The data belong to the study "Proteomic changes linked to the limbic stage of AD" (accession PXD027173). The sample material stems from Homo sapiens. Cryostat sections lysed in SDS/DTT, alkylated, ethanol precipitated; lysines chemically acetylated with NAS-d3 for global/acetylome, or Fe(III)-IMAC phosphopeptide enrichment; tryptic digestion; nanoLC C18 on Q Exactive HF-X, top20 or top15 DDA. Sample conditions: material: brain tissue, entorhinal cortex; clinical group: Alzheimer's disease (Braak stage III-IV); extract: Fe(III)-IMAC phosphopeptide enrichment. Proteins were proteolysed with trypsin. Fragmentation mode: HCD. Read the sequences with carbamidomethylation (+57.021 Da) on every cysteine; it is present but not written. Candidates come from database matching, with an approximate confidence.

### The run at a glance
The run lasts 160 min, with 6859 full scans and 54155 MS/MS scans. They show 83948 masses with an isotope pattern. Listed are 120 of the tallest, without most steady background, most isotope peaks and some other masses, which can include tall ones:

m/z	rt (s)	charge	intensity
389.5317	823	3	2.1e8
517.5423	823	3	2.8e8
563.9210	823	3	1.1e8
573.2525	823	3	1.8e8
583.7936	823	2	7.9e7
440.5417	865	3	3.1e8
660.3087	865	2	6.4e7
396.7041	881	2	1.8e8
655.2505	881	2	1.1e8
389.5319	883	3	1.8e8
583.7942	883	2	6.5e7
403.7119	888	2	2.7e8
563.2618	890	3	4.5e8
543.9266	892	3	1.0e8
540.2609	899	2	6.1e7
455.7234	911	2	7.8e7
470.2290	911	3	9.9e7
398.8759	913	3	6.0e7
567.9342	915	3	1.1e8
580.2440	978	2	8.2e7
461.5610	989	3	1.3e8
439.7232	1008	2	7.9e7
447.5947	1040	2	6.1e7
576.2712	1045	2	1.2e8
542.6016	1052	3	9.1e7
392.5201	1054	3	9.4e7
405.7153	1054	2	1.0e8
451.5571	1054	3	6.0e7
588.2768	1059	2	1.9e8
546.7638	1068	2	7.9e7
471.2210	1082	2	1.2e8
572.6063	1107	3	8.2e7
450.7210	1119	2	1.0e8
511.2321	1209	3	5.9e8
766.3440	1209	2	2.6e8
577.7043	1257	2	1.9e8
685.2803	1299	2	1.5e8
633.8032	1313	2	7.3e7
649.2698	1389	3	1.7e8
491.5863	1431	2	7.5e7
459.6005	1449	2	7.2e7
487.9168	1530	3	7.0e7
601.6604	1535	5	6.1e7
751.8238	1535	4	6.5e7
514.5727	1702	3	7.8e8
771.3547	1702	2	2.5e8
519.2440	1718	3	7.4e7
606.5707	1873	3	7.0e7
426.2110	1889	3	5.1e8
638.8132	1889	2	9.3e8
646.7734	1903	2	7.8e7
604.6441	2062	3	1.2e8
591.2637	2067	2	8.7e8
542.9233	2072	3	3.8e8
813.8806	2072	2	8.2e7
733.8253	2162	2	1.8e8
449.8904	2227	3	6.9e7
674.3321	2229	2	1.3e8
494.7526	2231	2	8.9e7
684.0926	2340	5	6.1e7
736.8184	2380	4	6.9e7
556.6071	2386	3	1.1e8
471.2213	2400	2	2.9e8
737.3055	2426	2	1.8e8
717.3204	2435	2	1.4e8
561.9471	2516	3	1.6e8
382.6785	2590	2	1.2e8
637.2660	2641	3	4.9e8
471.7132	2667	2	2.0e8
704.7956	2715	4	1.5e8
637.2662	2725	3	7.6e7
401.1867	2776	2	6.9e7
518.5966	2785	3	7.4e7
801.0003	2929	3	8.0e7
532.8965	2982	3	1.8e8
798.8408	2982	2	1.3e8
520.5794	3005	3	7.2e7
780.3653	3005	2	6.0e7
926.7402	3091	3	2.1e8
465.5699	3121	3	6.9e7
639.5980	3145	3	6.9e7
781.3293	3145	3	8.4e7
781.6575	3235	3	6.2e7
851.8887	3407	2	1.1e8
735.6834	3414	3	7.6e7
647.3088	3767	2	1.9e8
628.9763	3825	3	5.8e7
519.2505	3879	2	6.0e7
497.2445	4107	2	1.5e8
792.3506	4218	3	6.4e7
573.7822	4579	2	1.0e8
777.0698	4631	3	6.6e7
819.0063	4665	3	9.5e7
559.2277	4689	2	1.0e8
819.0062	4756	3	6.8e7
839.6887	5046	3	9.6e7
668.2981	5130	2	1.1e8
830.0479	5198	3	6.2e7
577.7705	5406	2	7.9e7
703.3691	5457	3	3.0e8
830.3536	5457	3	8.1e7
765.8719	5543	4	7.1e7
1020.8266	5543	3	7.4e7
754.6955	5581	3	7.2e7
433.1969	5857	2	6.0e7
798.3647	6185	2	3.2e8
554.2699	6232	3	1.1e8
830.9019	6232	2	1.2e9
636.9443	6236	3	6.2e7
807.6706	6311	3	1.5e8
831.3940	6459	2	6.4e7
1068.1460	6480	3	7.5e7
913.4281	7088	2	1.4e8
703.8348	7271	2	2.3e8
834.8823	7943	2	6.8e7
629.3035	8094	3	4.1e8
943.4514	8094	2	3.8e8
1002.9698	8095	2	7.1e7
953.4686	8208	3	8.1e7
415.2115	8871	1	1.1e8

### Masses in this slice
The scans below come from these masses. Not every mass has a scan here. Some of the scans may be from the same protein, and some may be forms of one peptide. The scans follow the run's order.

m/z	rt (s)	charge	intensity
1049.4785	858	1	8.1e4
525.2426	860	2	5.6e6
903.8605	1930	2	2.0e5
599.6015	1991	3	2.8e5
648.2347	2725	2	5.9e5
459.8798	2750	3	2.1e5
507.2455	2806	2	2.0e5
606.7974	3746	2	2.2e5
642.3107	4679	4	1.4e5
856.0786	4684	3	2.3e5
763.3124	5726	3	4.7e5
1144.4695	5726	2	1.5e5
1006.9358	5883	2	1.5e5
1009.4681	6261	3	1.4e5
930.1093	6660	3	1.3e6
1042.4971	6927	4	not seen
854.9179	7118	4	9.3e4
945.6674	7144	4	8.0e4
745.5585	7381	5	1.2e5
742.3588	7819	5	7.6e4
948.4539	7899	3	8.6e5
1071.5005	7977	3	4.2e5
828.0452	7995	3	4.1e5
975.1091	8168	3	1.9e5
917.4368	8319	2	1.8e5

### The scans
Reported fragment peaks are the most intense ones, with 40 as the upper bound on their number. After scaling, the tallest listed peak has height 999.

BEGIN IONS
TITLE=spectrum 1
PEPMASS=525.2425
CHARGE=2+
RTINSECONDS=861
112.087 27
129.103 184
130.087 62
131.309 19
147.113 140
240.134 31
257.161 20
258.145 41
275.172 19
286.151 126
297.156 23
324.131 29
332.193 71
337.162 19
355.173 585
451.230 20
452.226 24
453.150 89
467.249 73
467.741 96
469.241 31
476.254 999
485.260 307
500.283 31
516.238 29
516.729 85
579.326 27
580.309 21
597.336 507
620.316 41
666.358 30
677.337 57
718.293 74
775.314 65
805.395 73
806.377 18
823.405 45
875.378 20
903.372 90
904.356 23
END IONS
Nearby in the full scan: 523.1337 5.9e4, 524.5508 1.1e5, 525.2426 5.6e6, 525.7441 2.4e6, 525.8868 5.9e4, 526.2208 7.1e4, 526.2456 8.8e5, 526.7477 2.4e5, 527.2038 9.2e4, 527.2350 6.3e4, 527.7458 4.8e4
Candidates:
- RES(ph)PPAGQK	99%
From: Rap1 GTPase-activating protein 1 (RAP1GAP, P47736)
Fragment annotation: y1 at 147.11, y2 at 275.17, y3 at 332.19, y5 at 500.28, y6 at 597.34, b2 at 286.15, b3 at 453.15, b5^2 at 324.13, b6 at 718.29, b7 at 775.31, b8 at 903.37, y1-18 at 129.10, y1-17 at 130.09, y2-18 at 257.16, y2-17 at 258.15, y6-17 at 580.31, y7-98 at 666.36, b3-98 at 355.17, b4-98 at 452.23, b6-98 at 620.32, b7-98 at 677.34, b8-98 at 805.40, a8 at 875.38, precursor-98^2 at 476.25, precursor-18^2 at 516.24, precursor-17^2 at 516.73, int(PPAGQ) at 451.23, immonium R-17 at 112.09

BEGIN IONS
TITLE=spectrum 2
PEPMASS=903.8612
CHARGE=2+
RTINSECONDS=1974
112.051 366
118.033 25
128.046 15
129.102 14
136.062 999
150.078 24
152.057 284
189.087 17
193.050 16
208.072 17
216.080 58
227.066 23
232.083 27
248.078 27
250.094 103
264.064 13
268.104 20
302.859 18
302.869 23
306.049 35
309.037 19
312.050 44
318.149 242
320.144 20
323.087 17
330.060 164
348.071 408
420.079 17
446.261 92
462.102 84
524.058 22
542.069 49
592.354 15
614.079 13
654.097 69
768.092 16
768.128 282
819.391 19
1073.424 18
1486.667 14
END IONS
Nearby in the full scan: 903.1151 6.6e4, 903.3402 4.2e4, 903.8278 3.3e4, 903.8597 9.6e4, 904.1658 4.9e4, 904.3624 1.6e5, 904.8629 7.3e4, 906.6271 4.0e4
Candidates:
- SENSSTQSS(ph)PEM(ox)PTTK	40%
- SENSSTQS(ph)SPEM(ox)PTTK	20%
From: Rap1 GTPase-activating protein 1 (RAP1GAP, P47736), if the peptide is right
Fragment annotation under the best match: y4 at 446.26, y7 at 819.39, y9 at 1073.42, y1-18 at 129.10, a2 at 189.09

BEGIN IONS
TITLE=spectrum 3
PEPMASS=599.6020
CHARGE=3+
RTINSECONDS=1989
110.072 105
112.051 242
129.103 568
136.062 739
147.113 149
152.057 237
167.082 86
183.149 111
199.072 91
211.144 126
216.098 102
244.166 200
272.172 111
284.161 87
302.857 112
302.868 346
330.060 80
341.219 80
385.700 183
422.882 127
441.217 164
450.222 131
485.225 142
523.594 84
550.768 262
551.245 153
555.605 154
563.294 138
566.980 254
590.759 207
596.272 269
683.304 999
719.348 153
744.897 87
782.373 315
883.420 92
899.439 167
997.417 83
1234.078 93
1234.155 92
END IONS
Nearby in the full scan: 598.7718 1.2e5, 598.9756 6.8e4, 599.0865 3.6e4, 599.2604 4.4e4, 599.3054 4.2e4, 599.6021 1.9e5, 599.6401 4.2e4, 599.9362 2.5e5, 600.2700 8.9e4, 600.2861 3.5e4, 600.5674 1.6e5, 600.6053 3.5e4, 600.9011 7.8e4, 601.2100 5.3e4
Candidates:
- LPHSQSS(ph)PTVSSTCTK	75%
- LPHSQS(ph)SPTVSSTCTK	25%
From: Isoform 2 of Dixin (DIXDC1, Q155Q3-2) (or a close relative)
Fragment annotation under the best match: y1 at 147.11, y5 at 596.27, y6 at 683.30, y7 at 782.37, y8 at 883.42, b2 at 211.14, b5 at 563.29, y1-18 at 129.10, b7-98 at 719.35, b9-18 at 997.42, a2 at 183.15, immonium H at 110.07

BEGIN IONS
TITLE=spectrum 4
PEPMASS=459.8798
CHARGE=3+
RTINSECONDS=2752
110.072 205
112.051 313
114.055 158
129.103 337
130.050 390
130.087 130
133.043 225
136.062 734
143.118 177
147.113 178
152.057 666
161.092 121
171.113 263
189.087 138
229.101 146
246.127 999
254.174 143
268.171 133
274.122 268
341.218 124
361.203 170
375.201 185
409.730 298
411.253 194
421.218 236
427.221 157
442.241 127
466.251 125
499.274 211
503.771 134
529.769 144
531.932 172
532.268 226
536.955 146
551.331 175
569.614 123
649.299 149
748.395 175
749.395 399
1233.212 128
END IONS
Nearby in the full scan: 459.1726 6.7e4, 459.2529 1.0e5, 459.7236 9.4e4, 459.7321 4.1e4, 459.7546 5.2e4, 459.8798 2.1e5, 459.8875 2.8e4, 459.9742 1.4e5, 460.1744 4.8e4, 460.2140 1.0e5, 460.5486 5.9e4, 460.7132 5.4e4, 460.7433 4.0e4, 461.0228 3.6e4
Candidates:
- CLTSPS(ph)PIHSAK	90%
From: Isoform 2 of Dixin (DIXDC1, Q155Q3-2)
Fragment annotation: y1 at 147.11, y4 at 442.24, b2 at 274.12, y1-18 at 129.10, y1-17 at 130.09, y7-98^2 at 361.20, y8-98^2 at 409.73, y10-98^2 at 503.77, a1 at 133.04, a2 at 246.13, precursor-98^3 at 427.22, immonium H at 110.07

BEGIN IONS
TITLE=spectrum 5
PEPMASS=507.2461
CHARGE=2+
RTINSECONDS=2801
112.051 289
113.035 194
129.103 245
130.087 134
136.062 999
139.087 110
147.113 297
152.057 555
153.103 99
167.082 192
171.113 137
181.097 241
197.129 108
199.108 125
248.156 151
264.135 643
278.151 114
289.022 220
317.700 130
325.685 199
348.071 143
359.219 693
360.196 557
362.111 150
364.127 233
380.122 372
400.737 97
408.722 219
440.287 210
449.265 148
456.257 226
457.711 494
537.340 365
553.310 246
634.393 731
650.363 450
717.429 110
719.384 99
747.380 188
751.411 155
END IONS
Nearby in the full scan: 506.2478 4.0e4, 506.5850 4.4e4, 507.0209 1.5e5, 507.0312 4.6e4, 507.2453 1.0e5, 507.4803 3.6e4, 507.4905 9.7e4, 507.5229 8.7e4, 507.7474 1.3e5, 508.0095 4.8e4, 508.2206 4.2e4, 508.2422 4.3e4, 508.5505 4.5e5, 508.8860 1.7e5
Candidates:
- VPS(ph)PPPSPR	99%
From: Pleckstrin homology domain-containing family G member 5 (PLEKHG5, O94827)
Fragment annotation: y4 at 456.26, y5 at 553.31, y6 at 650.36, y6^2 at 325.69, y8^2 at 457.71, b2 at 197.13, b3 at 364.13, y7-98 at 719.38, y7-98^2 at 360.20, y8-98^2 at 408.72, int(PS(ph)P) at 362.11

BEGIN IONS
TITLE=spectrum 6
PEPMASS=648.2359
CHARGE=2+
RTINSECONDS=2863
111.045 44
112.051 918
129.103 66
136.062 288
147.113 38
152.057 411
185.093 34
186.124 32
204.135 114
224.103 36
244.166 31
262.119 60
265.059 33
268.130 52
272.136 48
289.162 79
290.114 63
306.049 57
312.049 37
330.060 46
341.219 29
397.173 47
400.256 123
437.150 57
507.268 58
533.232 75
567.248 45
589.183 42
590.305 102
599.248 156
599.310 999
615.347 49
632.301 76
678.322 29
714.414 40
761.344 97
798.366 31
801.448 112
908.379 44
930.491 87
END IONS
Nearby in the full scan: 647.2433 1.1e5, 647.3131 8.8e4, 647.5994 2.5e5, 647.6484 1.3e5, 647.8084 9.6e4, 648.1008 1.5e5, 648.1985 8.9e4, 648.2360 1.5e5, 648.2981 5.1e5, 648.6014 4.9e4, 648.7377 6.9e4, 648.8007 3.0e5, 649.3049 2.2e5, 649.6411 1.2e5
Candidates:
- GS(ph)YM(ox)EVEDNR	90%
From: Aquaporin-4 (AQP4, P55087)
Fragment annotation: y2 at 289.16, y4 at 533.23, y5 at 632.30, y6 at 761.34, y7 at 908.38, y2-17 at 272.14, b3-98 at 290.11, b4-98 at 437.15, precursor-98^2 at 599.25

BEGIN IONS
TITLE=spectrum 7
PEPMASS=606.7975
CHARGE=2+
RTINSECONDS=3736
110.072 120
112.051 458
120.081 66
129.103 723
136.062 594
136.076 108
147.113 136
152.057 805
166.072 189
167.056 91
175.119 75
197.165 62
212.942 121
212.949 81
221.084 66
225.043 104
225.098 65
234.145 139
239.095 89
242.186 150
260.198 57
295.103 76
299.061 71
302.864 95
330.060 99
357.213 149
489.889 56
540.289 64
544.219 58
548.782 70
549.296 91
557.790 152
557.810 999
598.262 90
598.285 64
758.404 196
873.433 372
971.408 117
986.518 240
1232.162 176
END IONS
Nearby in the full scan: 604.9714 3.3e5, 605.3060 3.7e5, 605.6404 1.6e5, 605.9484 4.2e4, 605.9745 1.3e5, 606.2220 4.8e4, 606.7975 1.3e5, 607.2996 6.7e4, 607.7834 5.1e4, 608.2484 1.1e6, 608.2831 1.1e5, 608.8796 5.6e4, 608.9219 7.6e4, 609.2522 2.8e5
Candidates: unknown

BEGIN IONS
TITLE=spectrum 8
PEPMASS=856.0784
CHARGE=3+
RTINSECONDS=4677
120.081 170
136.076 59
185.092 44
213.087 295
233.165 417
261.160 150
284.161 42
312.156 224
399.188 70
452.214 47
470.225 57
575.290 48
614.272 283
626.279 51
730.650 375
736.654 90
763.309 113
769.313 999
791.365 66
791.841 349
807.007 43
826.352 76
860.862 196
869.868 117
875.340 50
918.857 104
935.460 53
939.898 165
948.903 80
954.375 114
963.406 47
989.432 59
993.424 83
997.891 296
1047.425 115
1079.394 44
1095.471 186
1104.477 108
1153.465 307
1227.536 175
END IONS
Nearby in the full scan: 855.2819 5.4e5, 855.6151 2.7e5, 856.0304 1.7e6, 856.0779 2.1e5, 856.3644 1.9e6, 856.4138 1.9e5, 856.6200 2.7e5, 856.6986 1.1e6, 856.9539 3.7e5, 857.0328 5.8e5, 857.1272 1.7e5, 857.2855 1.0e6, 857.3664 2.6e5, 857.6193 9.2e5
Candidates:
- KT(ph)PVKEPNSENVDISSGGGVTGWK	45%
- KTPVKEPNS(ph)ENVDISSGGGVTGWK	10%
From: Ras-related protein Rab-10 (RAB10, P61026), if the peptide is right
Fragment annotation under the best match: y10 at 935.46

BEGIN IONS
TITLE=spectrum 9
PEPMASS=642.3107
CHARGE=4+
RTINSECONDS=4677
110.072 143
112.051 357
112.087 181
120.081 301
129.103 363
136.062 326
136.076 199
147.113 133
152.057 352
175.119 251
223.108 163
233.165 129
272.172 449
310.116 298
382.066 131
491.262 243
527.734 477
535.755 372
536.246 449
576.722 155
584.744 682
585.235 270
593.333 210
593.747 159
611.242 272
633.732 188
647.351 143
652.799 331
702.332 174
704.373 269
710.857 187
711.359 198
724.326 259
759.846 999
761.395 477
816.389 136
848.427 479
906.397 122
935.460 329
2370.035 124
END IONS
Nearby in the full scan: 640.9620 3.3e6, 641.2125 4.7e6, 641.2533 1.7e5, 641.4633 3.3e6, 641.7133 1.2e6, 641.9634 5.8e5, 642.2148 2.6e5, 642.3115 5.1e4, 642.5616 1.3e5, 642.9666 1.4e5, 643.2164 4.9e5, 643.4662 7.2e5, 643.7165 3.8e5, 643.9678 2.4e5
Candidates:
- KT(ph)PVKEPNSENVDISSGGGVTGWK	85%
- KTPVKEPNS(ph)ENVDISSGGGVTGWK	5%
From: Ras-related protein Rab-10 (RAB10, P61026)
Fragment annotation under the best match: y1 at 147.11, y4 at 491.26, y6 at 647.35, y7 at 704.37, y8 at 761.40, y9 at 848.43, y10 at 935.46, b2 at 310.12, b11^2 at 652.80, b12^2 at 702.33, b13^2 at 759.85, b14^2 at 816.39, y1-18 at 129.10, b13-98^2 at 710.86, b13-98^2 M+1 at 711.36

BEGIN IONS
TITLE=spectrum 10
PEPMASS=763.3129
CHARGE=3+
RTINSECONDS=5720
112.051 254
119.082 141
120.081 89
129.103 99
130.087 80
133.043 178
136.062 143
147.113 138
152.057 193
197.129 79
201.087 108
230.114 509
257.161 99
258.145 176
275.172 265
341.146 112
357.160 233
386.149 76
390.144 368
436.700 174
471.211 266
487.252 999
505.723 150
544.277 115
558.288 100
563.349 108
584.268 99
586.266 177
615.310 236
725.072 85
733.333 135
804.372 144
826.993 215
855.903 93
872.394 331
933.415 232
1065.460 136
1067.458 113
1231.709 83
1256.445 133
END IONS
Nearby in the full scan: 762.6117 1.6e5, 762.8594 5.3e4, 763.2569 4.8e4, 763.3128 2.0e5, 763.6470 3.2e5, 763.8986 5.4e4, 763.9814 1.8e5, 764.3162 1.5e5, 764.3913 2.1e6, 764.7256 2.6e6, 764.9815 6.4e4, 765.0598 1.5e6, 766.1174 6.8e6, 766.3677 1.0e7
Candidates:
- TQCPVFAEVGCS(ph)PCGAPDQK	99%
From: Probable E3 ubiquitin-protein ligase HECTD4 (HECTD4, Q9Y4D8)
Fragment annotation: y1 at 147.11, y2 at 275.17, y4 at 487.25, y5 at 558.29, y6 at 615.31, y8 at 872.39, y8^2 at 436.70, y11 at 1256.45, b2 at 230.11, b3 at 390.14, b5 at 586.27, b6 at 733.33, b7 at 804.37, b8 at 933.42, y1-18 at 129.10, y1-17 at 130.09, y2-18 at 257.16, y2-17 at 258.15, y9-98^2 at 471.21, int(PV) at 197.13, int(AE) at 201.09, int(PDQ) at 341.15, int(CPV) at 357.16, int(QCP) at 386.15, int(PVFAE) at 544.28, immonium F at 120.08, immonium C(cam) at 133.04

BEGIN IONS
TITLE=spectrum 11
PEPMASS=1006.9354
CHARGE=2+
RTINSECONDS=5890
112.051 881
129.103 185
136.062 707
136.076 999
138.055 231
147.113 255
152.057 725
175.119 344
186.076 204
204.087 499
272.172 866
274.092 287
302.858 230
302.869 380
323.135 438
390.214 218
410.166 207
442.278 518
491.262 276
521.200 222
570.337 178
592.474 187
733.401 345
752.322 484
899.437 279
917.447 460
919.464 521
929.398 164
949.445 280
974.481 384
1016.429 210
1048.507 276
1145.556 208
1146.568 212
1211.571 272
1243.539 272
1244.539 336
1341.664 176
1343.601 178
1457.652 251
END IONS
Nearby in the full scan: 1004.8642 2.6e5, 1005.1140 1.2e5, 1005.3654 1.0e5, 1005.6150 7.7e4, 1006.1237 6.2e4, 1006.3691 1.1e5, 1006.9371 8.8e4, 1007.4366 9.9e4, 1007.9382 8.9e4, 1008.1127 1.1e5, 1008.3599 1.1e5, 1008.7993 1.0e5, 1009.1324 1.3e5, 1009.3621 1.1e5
Candidates:
- EPNSENVDISS(ph)GGGVTGWK	60%
- EPNSENVDIS(ph)SGGGVTGWK	25%
From: Ras-related protein Rab-10 (RAB10, P61026)
Fragment annotation under the best match: y1 at 147.11, y3 at 390.21, y4 at 491.26, y12 at 1243.54, y1-18 at 129.10, y10-98 at 917.45, y12-98 at 1145.56, b3-18 at 323.14, b4-18 at 410.17, b7-18 at 752.32, y12-98 M+1 at 1146.57, y12 M+1 at 1244.54

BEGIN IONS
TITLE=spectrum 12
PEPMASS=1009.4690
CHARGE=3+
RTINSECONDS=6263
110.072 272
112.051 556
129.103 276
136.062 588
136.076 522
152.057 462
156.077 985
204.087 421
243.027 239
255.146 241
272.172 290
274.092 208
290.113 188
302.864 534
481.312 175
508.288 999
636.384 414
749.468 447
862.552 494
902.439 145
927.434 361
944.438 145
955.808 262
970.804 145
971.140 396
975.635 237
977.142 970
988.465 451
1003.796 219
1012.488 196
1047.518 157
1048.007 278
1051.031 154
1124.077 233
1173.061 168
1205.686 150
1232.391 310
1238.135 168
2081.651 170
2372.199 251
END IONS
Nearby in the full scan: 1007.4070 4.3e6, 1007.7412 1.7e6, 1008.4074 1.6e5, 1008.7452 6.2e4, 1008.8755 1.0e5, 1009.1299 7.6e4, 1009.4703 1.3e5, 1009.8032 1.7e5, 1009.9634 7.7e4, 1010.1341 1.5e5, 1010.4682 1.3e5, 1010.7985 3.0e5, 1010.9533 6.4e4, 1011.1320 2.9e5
Candidates:
- GSYM(ox)EVEDNRS(ph)QVETDDLILKPGVVH	45%
- GSYM(ox)EVEDNRSQVET(ph)DDLILKPGVVH	30%
- GS(ph)YM(ox)EVEDNRSQVETDDLILKPGVVH	15%
From: Aquaporin-4 (AQP4, P55087)
Fragment annotation under the best match: y1 at 156.08, y2 at 255.15, y5 at 508.29, y6 at 636.38, y7 at 749.47, y8 at 862.55, y9 at 975.64, y11 at 1205.69, b3-18 at 290.11, precursor-17^3 at 1003.80, immonium H at 110.07, immonium Y at 136.08

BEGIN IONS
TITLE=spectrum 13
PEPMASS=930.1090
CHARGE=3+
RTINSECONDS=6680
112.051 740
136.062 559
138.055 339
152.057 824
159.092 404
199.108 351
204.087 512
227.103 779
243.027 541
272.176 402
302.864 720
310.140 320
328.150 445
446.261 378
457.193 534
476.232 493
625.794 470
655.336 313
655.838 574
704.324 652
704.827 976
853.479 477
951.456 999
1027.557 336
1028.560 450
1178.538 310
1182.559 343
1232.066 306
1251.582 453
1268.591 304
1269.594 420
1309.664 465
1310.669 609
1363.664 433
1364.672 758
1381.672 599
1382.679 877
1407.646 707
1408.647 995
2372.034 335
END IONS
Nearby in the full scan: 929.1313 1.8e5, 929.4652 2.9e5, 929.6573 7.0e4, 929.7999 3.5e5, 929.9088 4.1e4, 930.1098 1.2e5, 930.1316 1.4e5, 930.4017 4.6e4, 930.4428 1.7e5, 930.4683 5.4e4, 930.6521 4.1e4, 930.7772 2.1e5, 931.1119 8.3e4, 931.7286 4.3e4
Candidates:
- WIEGTNHEITSIPETEPLQS(ph)PTTK	60%
From: Rap1 GTPase-activating protein 1 (RAP1GAP, P47736), if the peptide is right
Fragment annotation: y4 at 446.26, y8 at 951.46, y8^2 at 476.23, y12 at 1407.65, y12^2 at 704.32, b11 at 1268.59, b12 at 1381.67, y8-98 at 853.48, y12-98 at 1309.66, y12-98^2 at 655.34, b11-18^2 at 625.79, b12-18 at 1363.66, a2 at 272.18, int(PET-18) at 310.14, int(PET) at 328.15, int(PETE) at 457.19, immonium W at 159.09, y12^2 M+1 at 704.83, b11 M+1 at 1269.59, y12-98 M+1 at 1310.67, b12 M+1 at 1382.68, y12 M+1 at 1408.65

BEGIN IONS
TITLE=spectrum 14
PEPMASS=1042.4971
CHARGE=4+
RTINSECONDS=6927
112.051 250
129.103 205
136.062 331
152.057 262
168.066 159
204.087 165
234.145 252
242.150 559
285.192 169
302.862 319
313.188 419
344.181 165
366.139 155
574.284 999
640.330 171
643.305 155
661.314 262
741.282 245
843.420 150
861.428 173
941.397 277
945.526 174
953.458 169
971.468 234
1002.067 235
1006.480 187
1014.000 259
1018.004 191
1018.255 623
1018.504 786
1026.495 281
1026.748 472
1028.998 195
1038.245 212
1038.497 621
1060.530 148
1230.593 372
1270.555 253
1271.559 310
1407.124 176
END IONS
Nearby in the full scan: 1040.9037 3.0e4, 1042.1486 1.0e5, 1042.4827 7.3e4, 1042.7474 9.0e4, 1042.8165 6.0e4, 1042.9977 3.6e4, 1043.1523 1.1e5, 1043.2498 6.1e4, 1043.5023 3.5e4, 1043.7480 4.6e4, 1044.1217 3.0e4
Candidates:
- GSY(ph)M(ox)EVEDNRSQVETDDLILKPGVVHVIDVDRGEEK	20%
- GS(ph)YM(ox)EVEDNRSQVETDDLILKPGVVHVIDVDRGEEK	15%
- GSYM(ox)EVEDNRS(ph)QVETDDLILKPGVVHVIDVDRGEEK	15%
- GSYM(ox)EVEDNRSQVET(ph)DDLILKPGVVHVIDVDRGEEK	10%
From: Aquaporin-4 (AQP4, P55087), if the peptide is right
Fragment annotation under the best match: y9 at 1060.53, y17^2 at 945.53, y18^2 at 1002.07, y34^4 at 1006.48, y1-18 at 129.10, precursor-98^4 at 1018.00, precursor-64^4 at 1026.50, precursor-17^4 at 1038.25, precursor-98^4 M+1 at 1018.26, precursor-98^4 M+2 at 1018.50, precursor-64^4 M+1 at 1026.75, precursor-17^4 M+1 at 1038.50

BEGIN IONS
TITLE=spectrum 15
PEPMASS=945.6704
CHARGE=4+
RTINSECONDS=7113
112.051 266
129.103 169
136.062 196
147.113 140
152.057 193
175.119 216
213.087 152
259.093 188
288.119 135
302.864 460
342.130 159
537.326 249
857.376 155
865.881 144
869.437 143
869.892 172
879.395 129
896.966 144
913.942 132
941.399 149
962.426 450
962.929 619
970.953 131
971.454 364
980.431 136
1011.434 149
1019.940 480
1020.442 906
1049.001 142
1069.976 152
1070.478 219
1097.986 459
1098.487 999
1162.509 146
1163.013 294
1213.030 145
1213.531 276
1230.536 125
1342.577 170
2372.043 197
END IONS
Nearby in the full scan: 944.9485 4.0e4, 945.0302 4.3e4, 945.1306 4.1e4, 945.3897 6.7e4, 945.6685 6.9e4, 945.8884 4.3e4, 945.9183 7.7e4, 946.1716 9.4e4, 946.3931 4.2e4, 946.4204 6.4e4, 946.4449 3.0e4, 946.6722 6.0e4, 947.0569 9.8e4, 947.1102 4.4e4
Candidates:
- SSSSASSFASVVEETEGVDGEDTGLESVSSSGT(ph)PHKR	20%
- SSSSASSFASVVEETEGVDGEDTGLESVS(ph)SSGTPHKR	10%
- SSSSASSFASVVEETEGVDGEDTGLES(ph)VSSSGTPHKR	10%
- SSSSASSFASVVEETEGVDGEDTGLESVSSS(ph)GTPHKR	10%
From: Rap1 GTPase-activating protein 1 (RAP1GAP, P47736), if the peptide is right
Fragment annotation under the best match: y1 at 175.12, y4 at 537.33, y18^2 at 962.43, y19^2 at 1019.94, y21^2 at 1097.99, y22^2 at 1162.51, y23^2 at 1213.03, y19-98^2 at 970.95, y19-17^2 at 1011.43, y21-98^2 at 1049.00, b11-18 at 980.43, int(TEG) at 288.12, y18^2 M+1 at 962.93, y19^2 M+1 at 1020.44, y21^2 M+1 at 1098.49, y22^2 M+1 at 1163.01, y23^2 M+1 at 1213.53

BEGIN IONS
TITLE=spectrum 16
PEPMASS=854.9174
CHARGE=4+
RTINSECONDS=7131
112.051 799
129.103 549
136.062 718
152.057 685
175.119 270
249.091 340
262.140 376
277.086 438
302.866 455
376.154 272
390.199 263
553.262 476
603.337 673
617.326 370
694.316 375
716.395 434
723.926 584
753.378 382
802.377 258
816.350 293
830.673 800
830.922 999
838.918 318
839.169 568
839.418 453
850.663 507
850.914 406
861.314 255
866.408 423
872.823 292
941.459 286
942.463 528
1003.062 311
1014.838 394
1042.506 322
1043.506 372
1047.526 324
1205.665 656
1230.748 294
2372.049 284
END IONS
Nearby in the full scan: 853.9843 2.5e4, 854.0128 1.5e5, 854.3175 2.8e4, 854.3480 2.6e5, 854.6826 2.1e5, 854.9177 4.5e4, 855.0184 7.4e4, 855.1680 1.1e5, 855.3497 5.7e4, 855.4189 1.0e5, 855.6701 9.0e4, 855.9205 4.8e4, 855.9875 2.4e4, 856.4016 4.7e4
Candidates:
- M(ox)EVEDNRS(ph)QVETDDLILKPGVVHVIDVDR	65%
- M(ox)EVEDNRSQVET(ph)DDLILKPGVVHVIDVDR	25%
From: Aquaporin-4 (AQP4, P55087)
Fragment annotation under the best match: y1 at 175.12, y5 at 617.33, y6 at 716.40, y11 at 1205.67, y11^2 at 603.34, y13^2 at 723.93, y27^3 at 1047.53, b2 at 277.09, b3 at 376.15, b14^2 at 872.82, a2 at 249.09, precursor-64^4 at 838.92, precursor-17^4 at 850.66, precursor-64^4 M+1 at 839.17, precursor-64^4 M+2 at 839.42, precursor-17^4 M+1 at 850.91

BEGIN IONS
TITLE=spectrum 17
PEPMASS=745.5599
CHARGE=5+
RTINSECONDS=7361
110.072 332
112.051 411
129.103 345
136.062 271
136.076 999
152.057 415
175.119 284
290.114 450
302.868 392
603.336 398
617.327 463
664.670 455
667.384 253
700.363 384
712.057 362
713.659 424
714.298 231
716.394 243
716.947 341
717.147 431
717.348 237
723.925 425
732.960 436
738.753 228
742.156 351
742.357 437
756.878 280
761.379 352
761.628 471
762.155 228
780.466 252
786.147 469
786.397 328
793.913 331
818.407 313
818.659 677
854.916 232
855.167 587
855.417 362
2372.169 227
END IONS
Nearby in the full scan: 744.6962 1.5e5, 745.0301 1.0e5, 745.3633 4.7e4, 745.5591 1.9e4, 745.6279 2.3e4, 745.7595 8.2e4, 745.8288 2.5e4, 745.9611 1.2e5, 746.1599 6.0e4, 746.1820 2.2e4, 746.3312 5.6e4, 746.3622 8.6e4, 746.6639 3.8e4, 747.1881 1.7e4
Candidates:
- GS(ph)YM(ox)EVEDNRSQVETDDLILKPGVVHVIDVDR	50%
- GSYM(ox)EVEDNRS(ph)QVETDDLILKPGVVHVIDVDR	25%
- GSYM(ox)EVEDNRSQVET(ph)DDLILKPGVVHVIDVDR	10%
From: Aquaporin-4 (AQP4, P55087)
Fragment annotation under the best match: y1 at 175.12, y5 at 617.33, y6 at 716.39, y11^2 at 603.34, y12^2 at 667.38, y13^2 at 723.93, y14^2 at 780.47, b3-98 at 290.11, precursor-17^5 at 742.16, immonium H at 110.07, immonium Y at 136.08, precursor-17^5 M+1 at 742.36

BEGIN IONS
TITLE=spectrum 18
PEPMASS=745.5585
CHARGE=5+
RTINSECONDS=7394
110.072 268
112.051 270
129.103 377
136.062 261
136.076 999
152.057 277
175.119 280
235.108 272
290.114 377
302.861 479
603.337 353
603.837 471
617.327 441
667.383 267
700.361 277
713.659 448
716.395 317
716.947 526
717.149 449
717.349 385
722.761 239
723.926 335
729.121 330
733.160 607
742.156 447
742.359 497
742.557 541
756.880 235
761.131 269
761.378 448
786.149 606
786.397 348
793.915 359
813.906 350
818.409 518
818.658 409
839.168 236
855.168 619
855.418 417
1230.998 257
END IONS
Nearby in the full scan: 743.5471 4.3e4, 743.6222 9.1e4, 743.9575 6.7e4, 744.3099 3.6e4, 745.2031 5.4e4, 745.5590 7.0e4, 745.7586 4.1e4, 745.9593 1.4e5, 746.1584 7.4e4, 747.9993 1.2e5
Candidates:
- GS(ph)YM(ox)EVEDNRSQVETDDLILKPGVVHVIDVDR	30%
- GSYM(ox)EVEDNRS(ph)QVETDDLILKPGVVHVIDVDR	15%
- GSYM(ox)EVEDNRSQVET(ph)DDLILKPGVVHVIDVDR	10%
From: Aquaporin-4 (AQP4, P55087), if the peptide is right
Fragment annotation under the best match: y1 at 175.12, y5 at 617.33, y6 at 716.40, y11^2 at 603.34, y12^2 at 667.38, y13^2 at 723.93, b3-98 at 290.11, precursor-17^5 at 742.16, immonium H at 110.07, immonium Y at 136.08, y11^2 M+1 at 603.84, precursor-17^5 M+1 at 742.36, precursor-17^5 M+2 at 742.56

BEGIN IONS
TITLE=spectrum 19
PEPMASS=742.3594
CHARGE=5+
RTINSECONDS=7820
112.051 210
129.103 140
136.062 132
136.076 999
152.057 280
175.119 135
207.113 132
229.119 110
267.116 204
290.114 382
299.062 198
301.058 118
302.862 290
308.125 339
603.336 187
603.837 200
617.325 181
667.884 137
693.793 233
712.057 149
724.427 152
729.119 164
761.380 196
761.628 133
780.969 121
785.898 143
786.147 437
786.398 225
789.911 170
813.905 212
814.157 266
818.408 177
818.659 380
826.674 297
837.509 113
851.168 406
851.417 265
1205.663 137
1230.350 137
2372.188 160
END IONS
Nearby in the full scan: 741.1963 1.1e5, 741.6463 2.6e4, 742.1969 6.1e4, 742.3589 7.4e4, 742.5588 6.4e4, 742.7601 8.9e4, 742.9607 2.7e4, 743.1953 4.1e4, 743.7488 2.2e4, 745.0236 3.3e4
Candidates:
- GSYMEVEDNRS(ph)QVETDDLILKPGVVHVIDVDR	35%
- GSYMEVEDNRSQVET(ph)DDLILKPGVVHVIDVDR	20%
- GS(ph)YMEVEDNRSQVETDDLILKPGVVHVIDVDR	5%
From: Aquaporin-4 (AQP4, P55087), if the peptide is right
Fragment annotation under the best match: y1 at 175.12, y5 at 617.33, y11 at 1205.66, y11^2 at 603.34, b3 at 308.13, b3-18 at 290.11, immonium Y at 136.08, y11^2 M+1 at 603.84

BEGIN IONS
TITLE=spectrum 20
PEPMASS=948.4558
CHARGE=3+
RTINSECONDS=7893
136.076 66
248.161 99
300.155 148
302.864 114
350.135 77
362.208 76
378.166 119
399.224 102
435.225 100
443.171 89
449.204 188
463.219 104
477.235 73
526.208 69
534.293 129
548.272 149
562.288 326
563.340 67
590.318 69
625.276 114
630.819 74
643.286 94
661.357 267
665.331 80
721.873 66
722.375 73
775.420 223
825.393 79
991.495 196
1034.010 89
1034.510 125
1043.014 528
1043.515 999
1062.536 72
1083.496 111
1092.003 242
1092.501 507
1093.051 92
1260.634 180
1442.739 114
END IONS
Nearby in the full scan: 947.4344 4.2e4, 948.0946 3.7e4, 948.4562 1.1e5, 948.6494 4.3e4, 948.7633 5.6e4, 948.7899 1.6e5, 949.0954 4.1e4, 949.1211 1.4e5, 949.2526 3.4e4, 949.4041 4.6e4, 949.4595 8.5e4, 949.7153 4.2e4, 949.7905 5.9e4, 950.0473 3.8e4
Candidates:
- LADYVVPGCQTVLS(ph)PTASEPDTTLTK	90%
From: Probable E3 ubiquitin-protein ligase HECTD4 (HECTD4, Q9Y4D8)
Fragment annotation: y2 at 248.16, y5 at 563.34, y7 at 775.42, y9 at 991.50, y10 at 1062.54, y12 at 1260.63, y12^2 at 630.82, y20^2 at 1092.00, b3 at 300.16, b4 at 463.22, b5 at 562.29, b6 at 661.36, y13-98^2 at 665.33, y14-98 at 1442.74, y14-98^2 at 721.87, y20-98^2 at 1043.01, y20-17^2 at 1083.50, a4 at 435.23, a5 at 534.29, int(ADY) at 350.14, int(YVV) at 362.21, int(DYV) at 378.17, int(PGCQ) at 443.17, int(ADYV) at 449.20, int(DYVV) at 477.24, int(PGCQTV) at 643.29, immonium Y at 136.08, y14-98^2 M+1 at 722.38, y20-98^2 M+1 at 1043.52, y20^2 M+1 at 1092.50

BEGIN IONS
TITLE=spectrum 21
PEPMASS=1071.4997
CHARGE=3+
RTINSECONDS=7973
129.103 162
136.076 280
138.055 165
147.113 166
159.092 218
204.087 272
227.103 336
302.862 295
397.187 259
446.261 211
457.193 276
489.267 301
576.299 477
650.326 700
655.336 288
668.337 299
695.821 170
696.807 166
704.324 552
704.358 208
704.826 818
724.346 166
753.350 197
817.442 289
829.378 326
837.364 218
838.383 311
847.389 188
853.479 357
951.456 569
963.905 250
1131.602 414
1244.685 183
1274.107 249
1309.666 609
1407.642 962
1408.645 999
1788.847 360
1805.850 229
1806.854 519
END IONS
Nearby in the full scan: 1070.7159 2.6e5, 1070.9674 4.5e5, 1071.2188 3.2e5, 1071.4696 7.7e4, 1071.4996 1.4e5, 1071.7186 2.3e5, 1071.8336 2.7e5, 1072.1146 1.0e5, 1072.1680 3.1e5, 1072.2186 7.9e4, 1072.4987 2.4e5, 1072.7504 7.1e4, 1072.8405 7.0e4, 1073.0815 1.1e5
Candidates:
- FGGYWIEGTNHEITSIPETEPLQS(ph)PTTK	60%
From: Rap1 GTPase-activating protein 1 (RAP1GAP, P47736), if the peptide is right
Fragment annotation: y1 at 147.11, y4 at 446.26, y8 at 951.46, y12 at 1407.64, y12^2 at 704.32, b6 at 724.35, b16 at 1805.85, y1-18 at 129.10, y8-98 at 853.48, y12-98 at 1309.67, y12-98^2 at 655.34, int(PE) at 227.10, int(PETE) at 457.19, immonium Y at 136.08, immonium W at 159.09, y12^2 M+1 at 704.83, y12 M+1 at 1408.65

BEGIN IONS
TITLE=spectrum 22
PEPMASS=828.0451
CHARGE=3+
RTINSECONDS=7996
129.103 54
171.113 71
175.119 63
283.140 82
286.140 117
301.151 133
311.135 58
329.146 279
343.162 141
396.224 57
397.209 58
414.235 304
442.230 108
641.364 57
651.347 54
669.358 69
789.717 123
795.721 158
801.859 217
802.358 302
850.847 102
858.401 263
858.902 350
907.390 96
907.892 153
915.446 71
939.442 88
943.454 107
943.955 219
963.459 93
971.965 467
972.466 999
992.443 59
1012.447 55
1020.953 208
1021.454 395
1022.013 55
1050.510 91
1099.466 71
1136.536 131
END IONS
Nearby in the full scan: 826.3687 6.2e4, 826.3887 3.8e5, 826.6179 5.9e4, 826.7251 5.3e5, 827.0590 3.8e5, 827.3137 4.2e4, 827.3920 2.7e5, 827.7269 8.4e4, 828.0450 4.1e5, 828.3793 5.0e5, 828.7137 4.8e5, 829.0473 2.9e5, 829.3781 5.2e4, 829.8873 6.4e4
Candidates:
- IGDGVGGILGFDALCHSANAGTGS(ph)R	40%
- IGDGVGGILGFDALCHS(ph)ANAGTGSR	25%
- IGDGVGGILGFDALCHSANAGT(ph)GSR	25%
From: Membrane-associated phosphatidylinositol transfer protein 1 (PITPNM1, O00562)
Fragment annotation under the best match: y1 at 175.12, y16^2 at 850.85, y17^2 at 907.39, y19^2 at 992.44, y20^2 at 1020.95, b2 at 171.11, b3 at 286.14, b4 at 343.16, b5 at 442.23, b8 at 669.36, b20^2 at 963.46, y10-98 at 939.44, y11-98 at 1099.47, y16-98^2 at 801.86, y17-98^2 at 858.40, y19-98^2 at 943.45, y20-98^2 at 971.97, y20-17^2 at 1012.45, b8-18 at 651.35, a5 at 414.24, a8 at 641.36, int(GDGV) at 329.15, y16-98^2 M+1 at 802.36, y17-98^2 M+1 at 858.90, y17^2 M+1 at 907.89, y19-98^2 M+1 at 943.96, y20-98^2 M+1 at 972.47, y20^2 M+1 at 1021.45

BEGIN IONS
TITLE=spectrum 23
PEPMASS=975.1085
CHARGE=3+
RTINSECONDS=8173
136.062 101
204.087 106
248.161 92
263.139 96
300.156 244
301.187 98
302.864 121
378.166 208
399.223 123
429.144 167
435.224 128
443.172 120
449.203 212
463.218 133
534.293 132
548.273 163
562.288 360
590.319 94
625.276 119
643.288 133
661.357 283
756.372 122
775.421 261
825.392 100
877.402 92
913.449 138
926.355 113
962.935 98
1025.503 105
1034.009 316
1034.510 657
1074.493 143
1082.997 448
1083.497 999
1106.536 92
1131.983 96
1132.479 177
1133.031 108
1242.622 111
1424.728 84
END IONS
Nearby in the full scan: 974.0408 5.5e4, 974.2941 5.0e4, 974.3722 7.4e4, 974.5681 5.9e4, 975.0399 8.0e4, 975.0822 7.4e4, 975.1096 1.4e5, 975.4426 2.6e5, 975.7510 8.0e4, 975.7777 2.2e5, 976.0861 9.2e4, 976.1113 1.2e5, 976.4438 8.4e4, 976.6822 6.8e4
Relative to scan 20, the neutral mass is about 79.96 Da heavier. Shared peaks include scan 20's b3, b4, b5, b6, y2 and y7. Shifted by that mass, divided by the ion's charge: scan 20's y20^2 to 1131.98.
Candidates:
- LADYVVPGCQTVLS(ph)PTAS(ph)EPDTTLTK	70%
- LADYVVPGCQTVLS(ph)PT(ph)ASEPDTTLTK	10%
From: Probable E3 ubiquitin-protein ligase HECTD4 (HECTD4, Q9Y4D8), if the peptide is right
Fragment annotation under the best match: y2 at 248.16, y7 at 775.42, y20^2 at 1131.98, b3 at 300.16, b4 at 463.22, b5 at 562.29, b6 at 661.36, y12-98 at 1242.62, y20-98^2 at 1083.00, a4 at 435.22, a5 at 534.29, int(DYV) at 378.17, int(PGCQ) at 443.17, int(ADYV) at 449.20, int(PGCQTV) at 643.29, y20-98^2 M+1 at 1083.50, y20^2 M+1 at 1132.48

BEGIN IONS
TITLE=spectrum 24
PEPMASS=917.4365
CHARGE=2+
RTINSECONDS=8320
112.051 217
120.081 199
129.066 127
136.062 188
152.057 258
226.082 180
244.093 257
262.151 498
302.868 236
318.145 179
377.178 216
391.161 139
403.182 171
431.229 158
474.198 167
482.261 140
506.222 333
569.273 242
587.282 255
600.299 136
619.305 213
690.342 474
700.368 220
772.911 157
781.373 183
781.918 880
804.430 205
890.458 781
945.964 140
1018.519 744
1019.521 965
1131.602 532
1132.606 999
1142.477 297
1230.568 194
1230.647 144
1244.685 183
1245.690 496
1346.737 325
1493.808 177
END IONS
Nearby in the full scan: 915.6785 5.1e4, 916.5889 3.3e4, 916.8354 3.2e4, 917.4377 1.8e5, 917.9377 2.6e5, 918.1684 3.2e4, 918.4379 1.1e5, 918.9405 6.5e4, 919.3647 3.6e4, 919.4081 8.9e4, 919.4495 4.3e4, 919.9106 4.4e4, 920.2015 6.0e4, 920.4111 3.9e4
Candidates:
- S(ph)SSFTLLQSLAIEDSR	45%
- SSS(ph)FTLLQSLAIEDSR	30%
- SS(ph)SFTLLQSLAIEDSR	15%
- SSSFT(ph)LLQSLAIEDSR	10%
From: Probable E3 ubiquitin-protein ligase HECTD4 (HECTD4, Q9Y4D8)
Fragment annotation under the best match: y2 at 262.15, y3 at 377.18, y4 at 506.22, y5 at 619.31, y6 at 690.34, y8 at 890.46, y9 at 1018.52, y10 at 1131.60, y11 at 1244.69, b3-98 at 244.09, b4-98 at 391.16, immonium F at 120.08

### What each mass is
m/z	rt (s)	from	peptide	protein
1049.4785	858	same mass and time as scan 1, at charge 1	RES(ph)PPAGQK	RAP1GAP
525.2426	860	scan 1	RES(ph)PPAGQK	RAP1GAP
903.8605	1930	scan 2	SENSSTQSS(ph)PEM(ox)PTTK (only a guess)	RAP1GAP, if the peptide is right
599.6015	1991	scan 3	LPHSQSS(ph)PTVSSTCTK (site uncertain)	DIXDC1 (or a close relative)
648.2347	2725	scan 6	GS(ph)YM(ox)EVEDNR	AQP4
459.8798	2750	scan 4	CLTSPS(ph)PIHSAK	DIXDC1
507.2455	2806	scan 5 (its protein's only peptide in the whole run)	VPS(ph)PPPSPR	PLEKHG5 (rests on one peptide)
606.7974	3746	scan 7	no label	-
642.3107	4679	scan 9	KT(ph)PVKEPNSENVDISSGGGVTGWK (site uncertain)	RAB10
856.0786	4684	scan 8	KT(ph)PVKEPNSENVDISSGGGVTGWK (only a guess)	RAB10, if the peptide is right
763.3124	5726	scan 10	TQCPVFAEVGCS(ph)PCGAPDQK	HECTD4
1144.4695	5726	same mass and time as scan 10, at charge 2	TQCPVFAEVGCS(ph)PCGAPDQK	HECTD4
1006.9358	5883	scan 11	EPNSENVDISS(ph)GGGVTGWK (site uncertain)	RAB10
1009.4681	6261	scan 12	GSYM(ox)EVEDNRS(ph)QVETDDLILKPGVVH (site uncertain)	AQP4
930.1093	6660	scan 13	WIEGTNHEITSIPETEPLQS(ph)PTTK (uncertain)	RAP1GAP, if the peptide is right
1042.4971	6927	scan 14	GSY(ph)M(ox)EVEDNRSQVETDDLILKPGVVHVIDVDRGEEK (only a guess)	AQP4, if the peptide is right
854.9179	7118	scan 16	M(ox)EVEDNRS(ph)QVETDDLILKPGVVHVIDVDR (site uncertain)	AQP4
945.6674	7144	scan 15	SSSSASSFASVVEETEGVDGEDTGLESVSSSGT(ph)PHKR (only a guess)	RAP1GAP, if the peptide is right
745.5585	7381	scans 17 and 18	GS(ph)YM(ox)EVEDNRSQVETDDLILKPGVVHVIDVDR (site uncertain)	AQP4
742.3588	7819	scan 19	GSYMEVEDNRS(ph)QVETDDLILKPGVVHVIDVDR (only a guess)	AQP4, if the peptide is right
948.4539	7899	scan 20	LADYVVPGCQTVLS(ph)PTASEPDTTLTK	HECTD4
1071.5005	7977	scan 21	FGGYWIEGTNHEITSIPETEPLQS(ph)PTTK (uncertain)	RAP1GAP, if the peptide is right
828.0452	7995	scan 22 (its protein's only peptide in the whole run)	IGDGVGGILGFDALCHSANAGTGS(ph)R (site uncertain)	PITPNM1 (rests on one peptide)
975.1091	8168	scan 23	LADYVVPGCQTVLS(ph)PTAS(ph)EPDTTLTK (uncertain)	HECTD4, if the peptide is right
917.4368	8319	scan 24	S(ph)SSFTLLQSLAIEDSR (site uncertain)	HECTD4

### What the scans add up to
- Scans 3 and 4: 2 peptides of Isoform 2 of Dixin (DIXDC1, Q155Q3-2). These scans cover residues 8-19 and 376-391 of its 472 residues. 1 of the peptides could also come from a close relative.
- Scans 6, 12, 16 and 17: 4 peptides of Aquaporin-4 (AQP4, P55087). These scans cover residues 275-306 of its 323 residues. Scans 14, 18 and 19 may belong here too.
- Scans 9 and 11: 2 peptides of Ras-related protein Rab-10 (RAB10, P61026). These scans cover residues 173-196 of its 200 residues. Scan 8 may belong here too.
- Scans 10, 20 and 24: 3 peptides of Probable E3 ubiquitin-protein ligase HECTD4 (HECTD4, Q9Y4D8). These scans cover residues 584-603, 1137-1152 and 1480-1505 of its 3996 residues. Scan 23 may belong here too.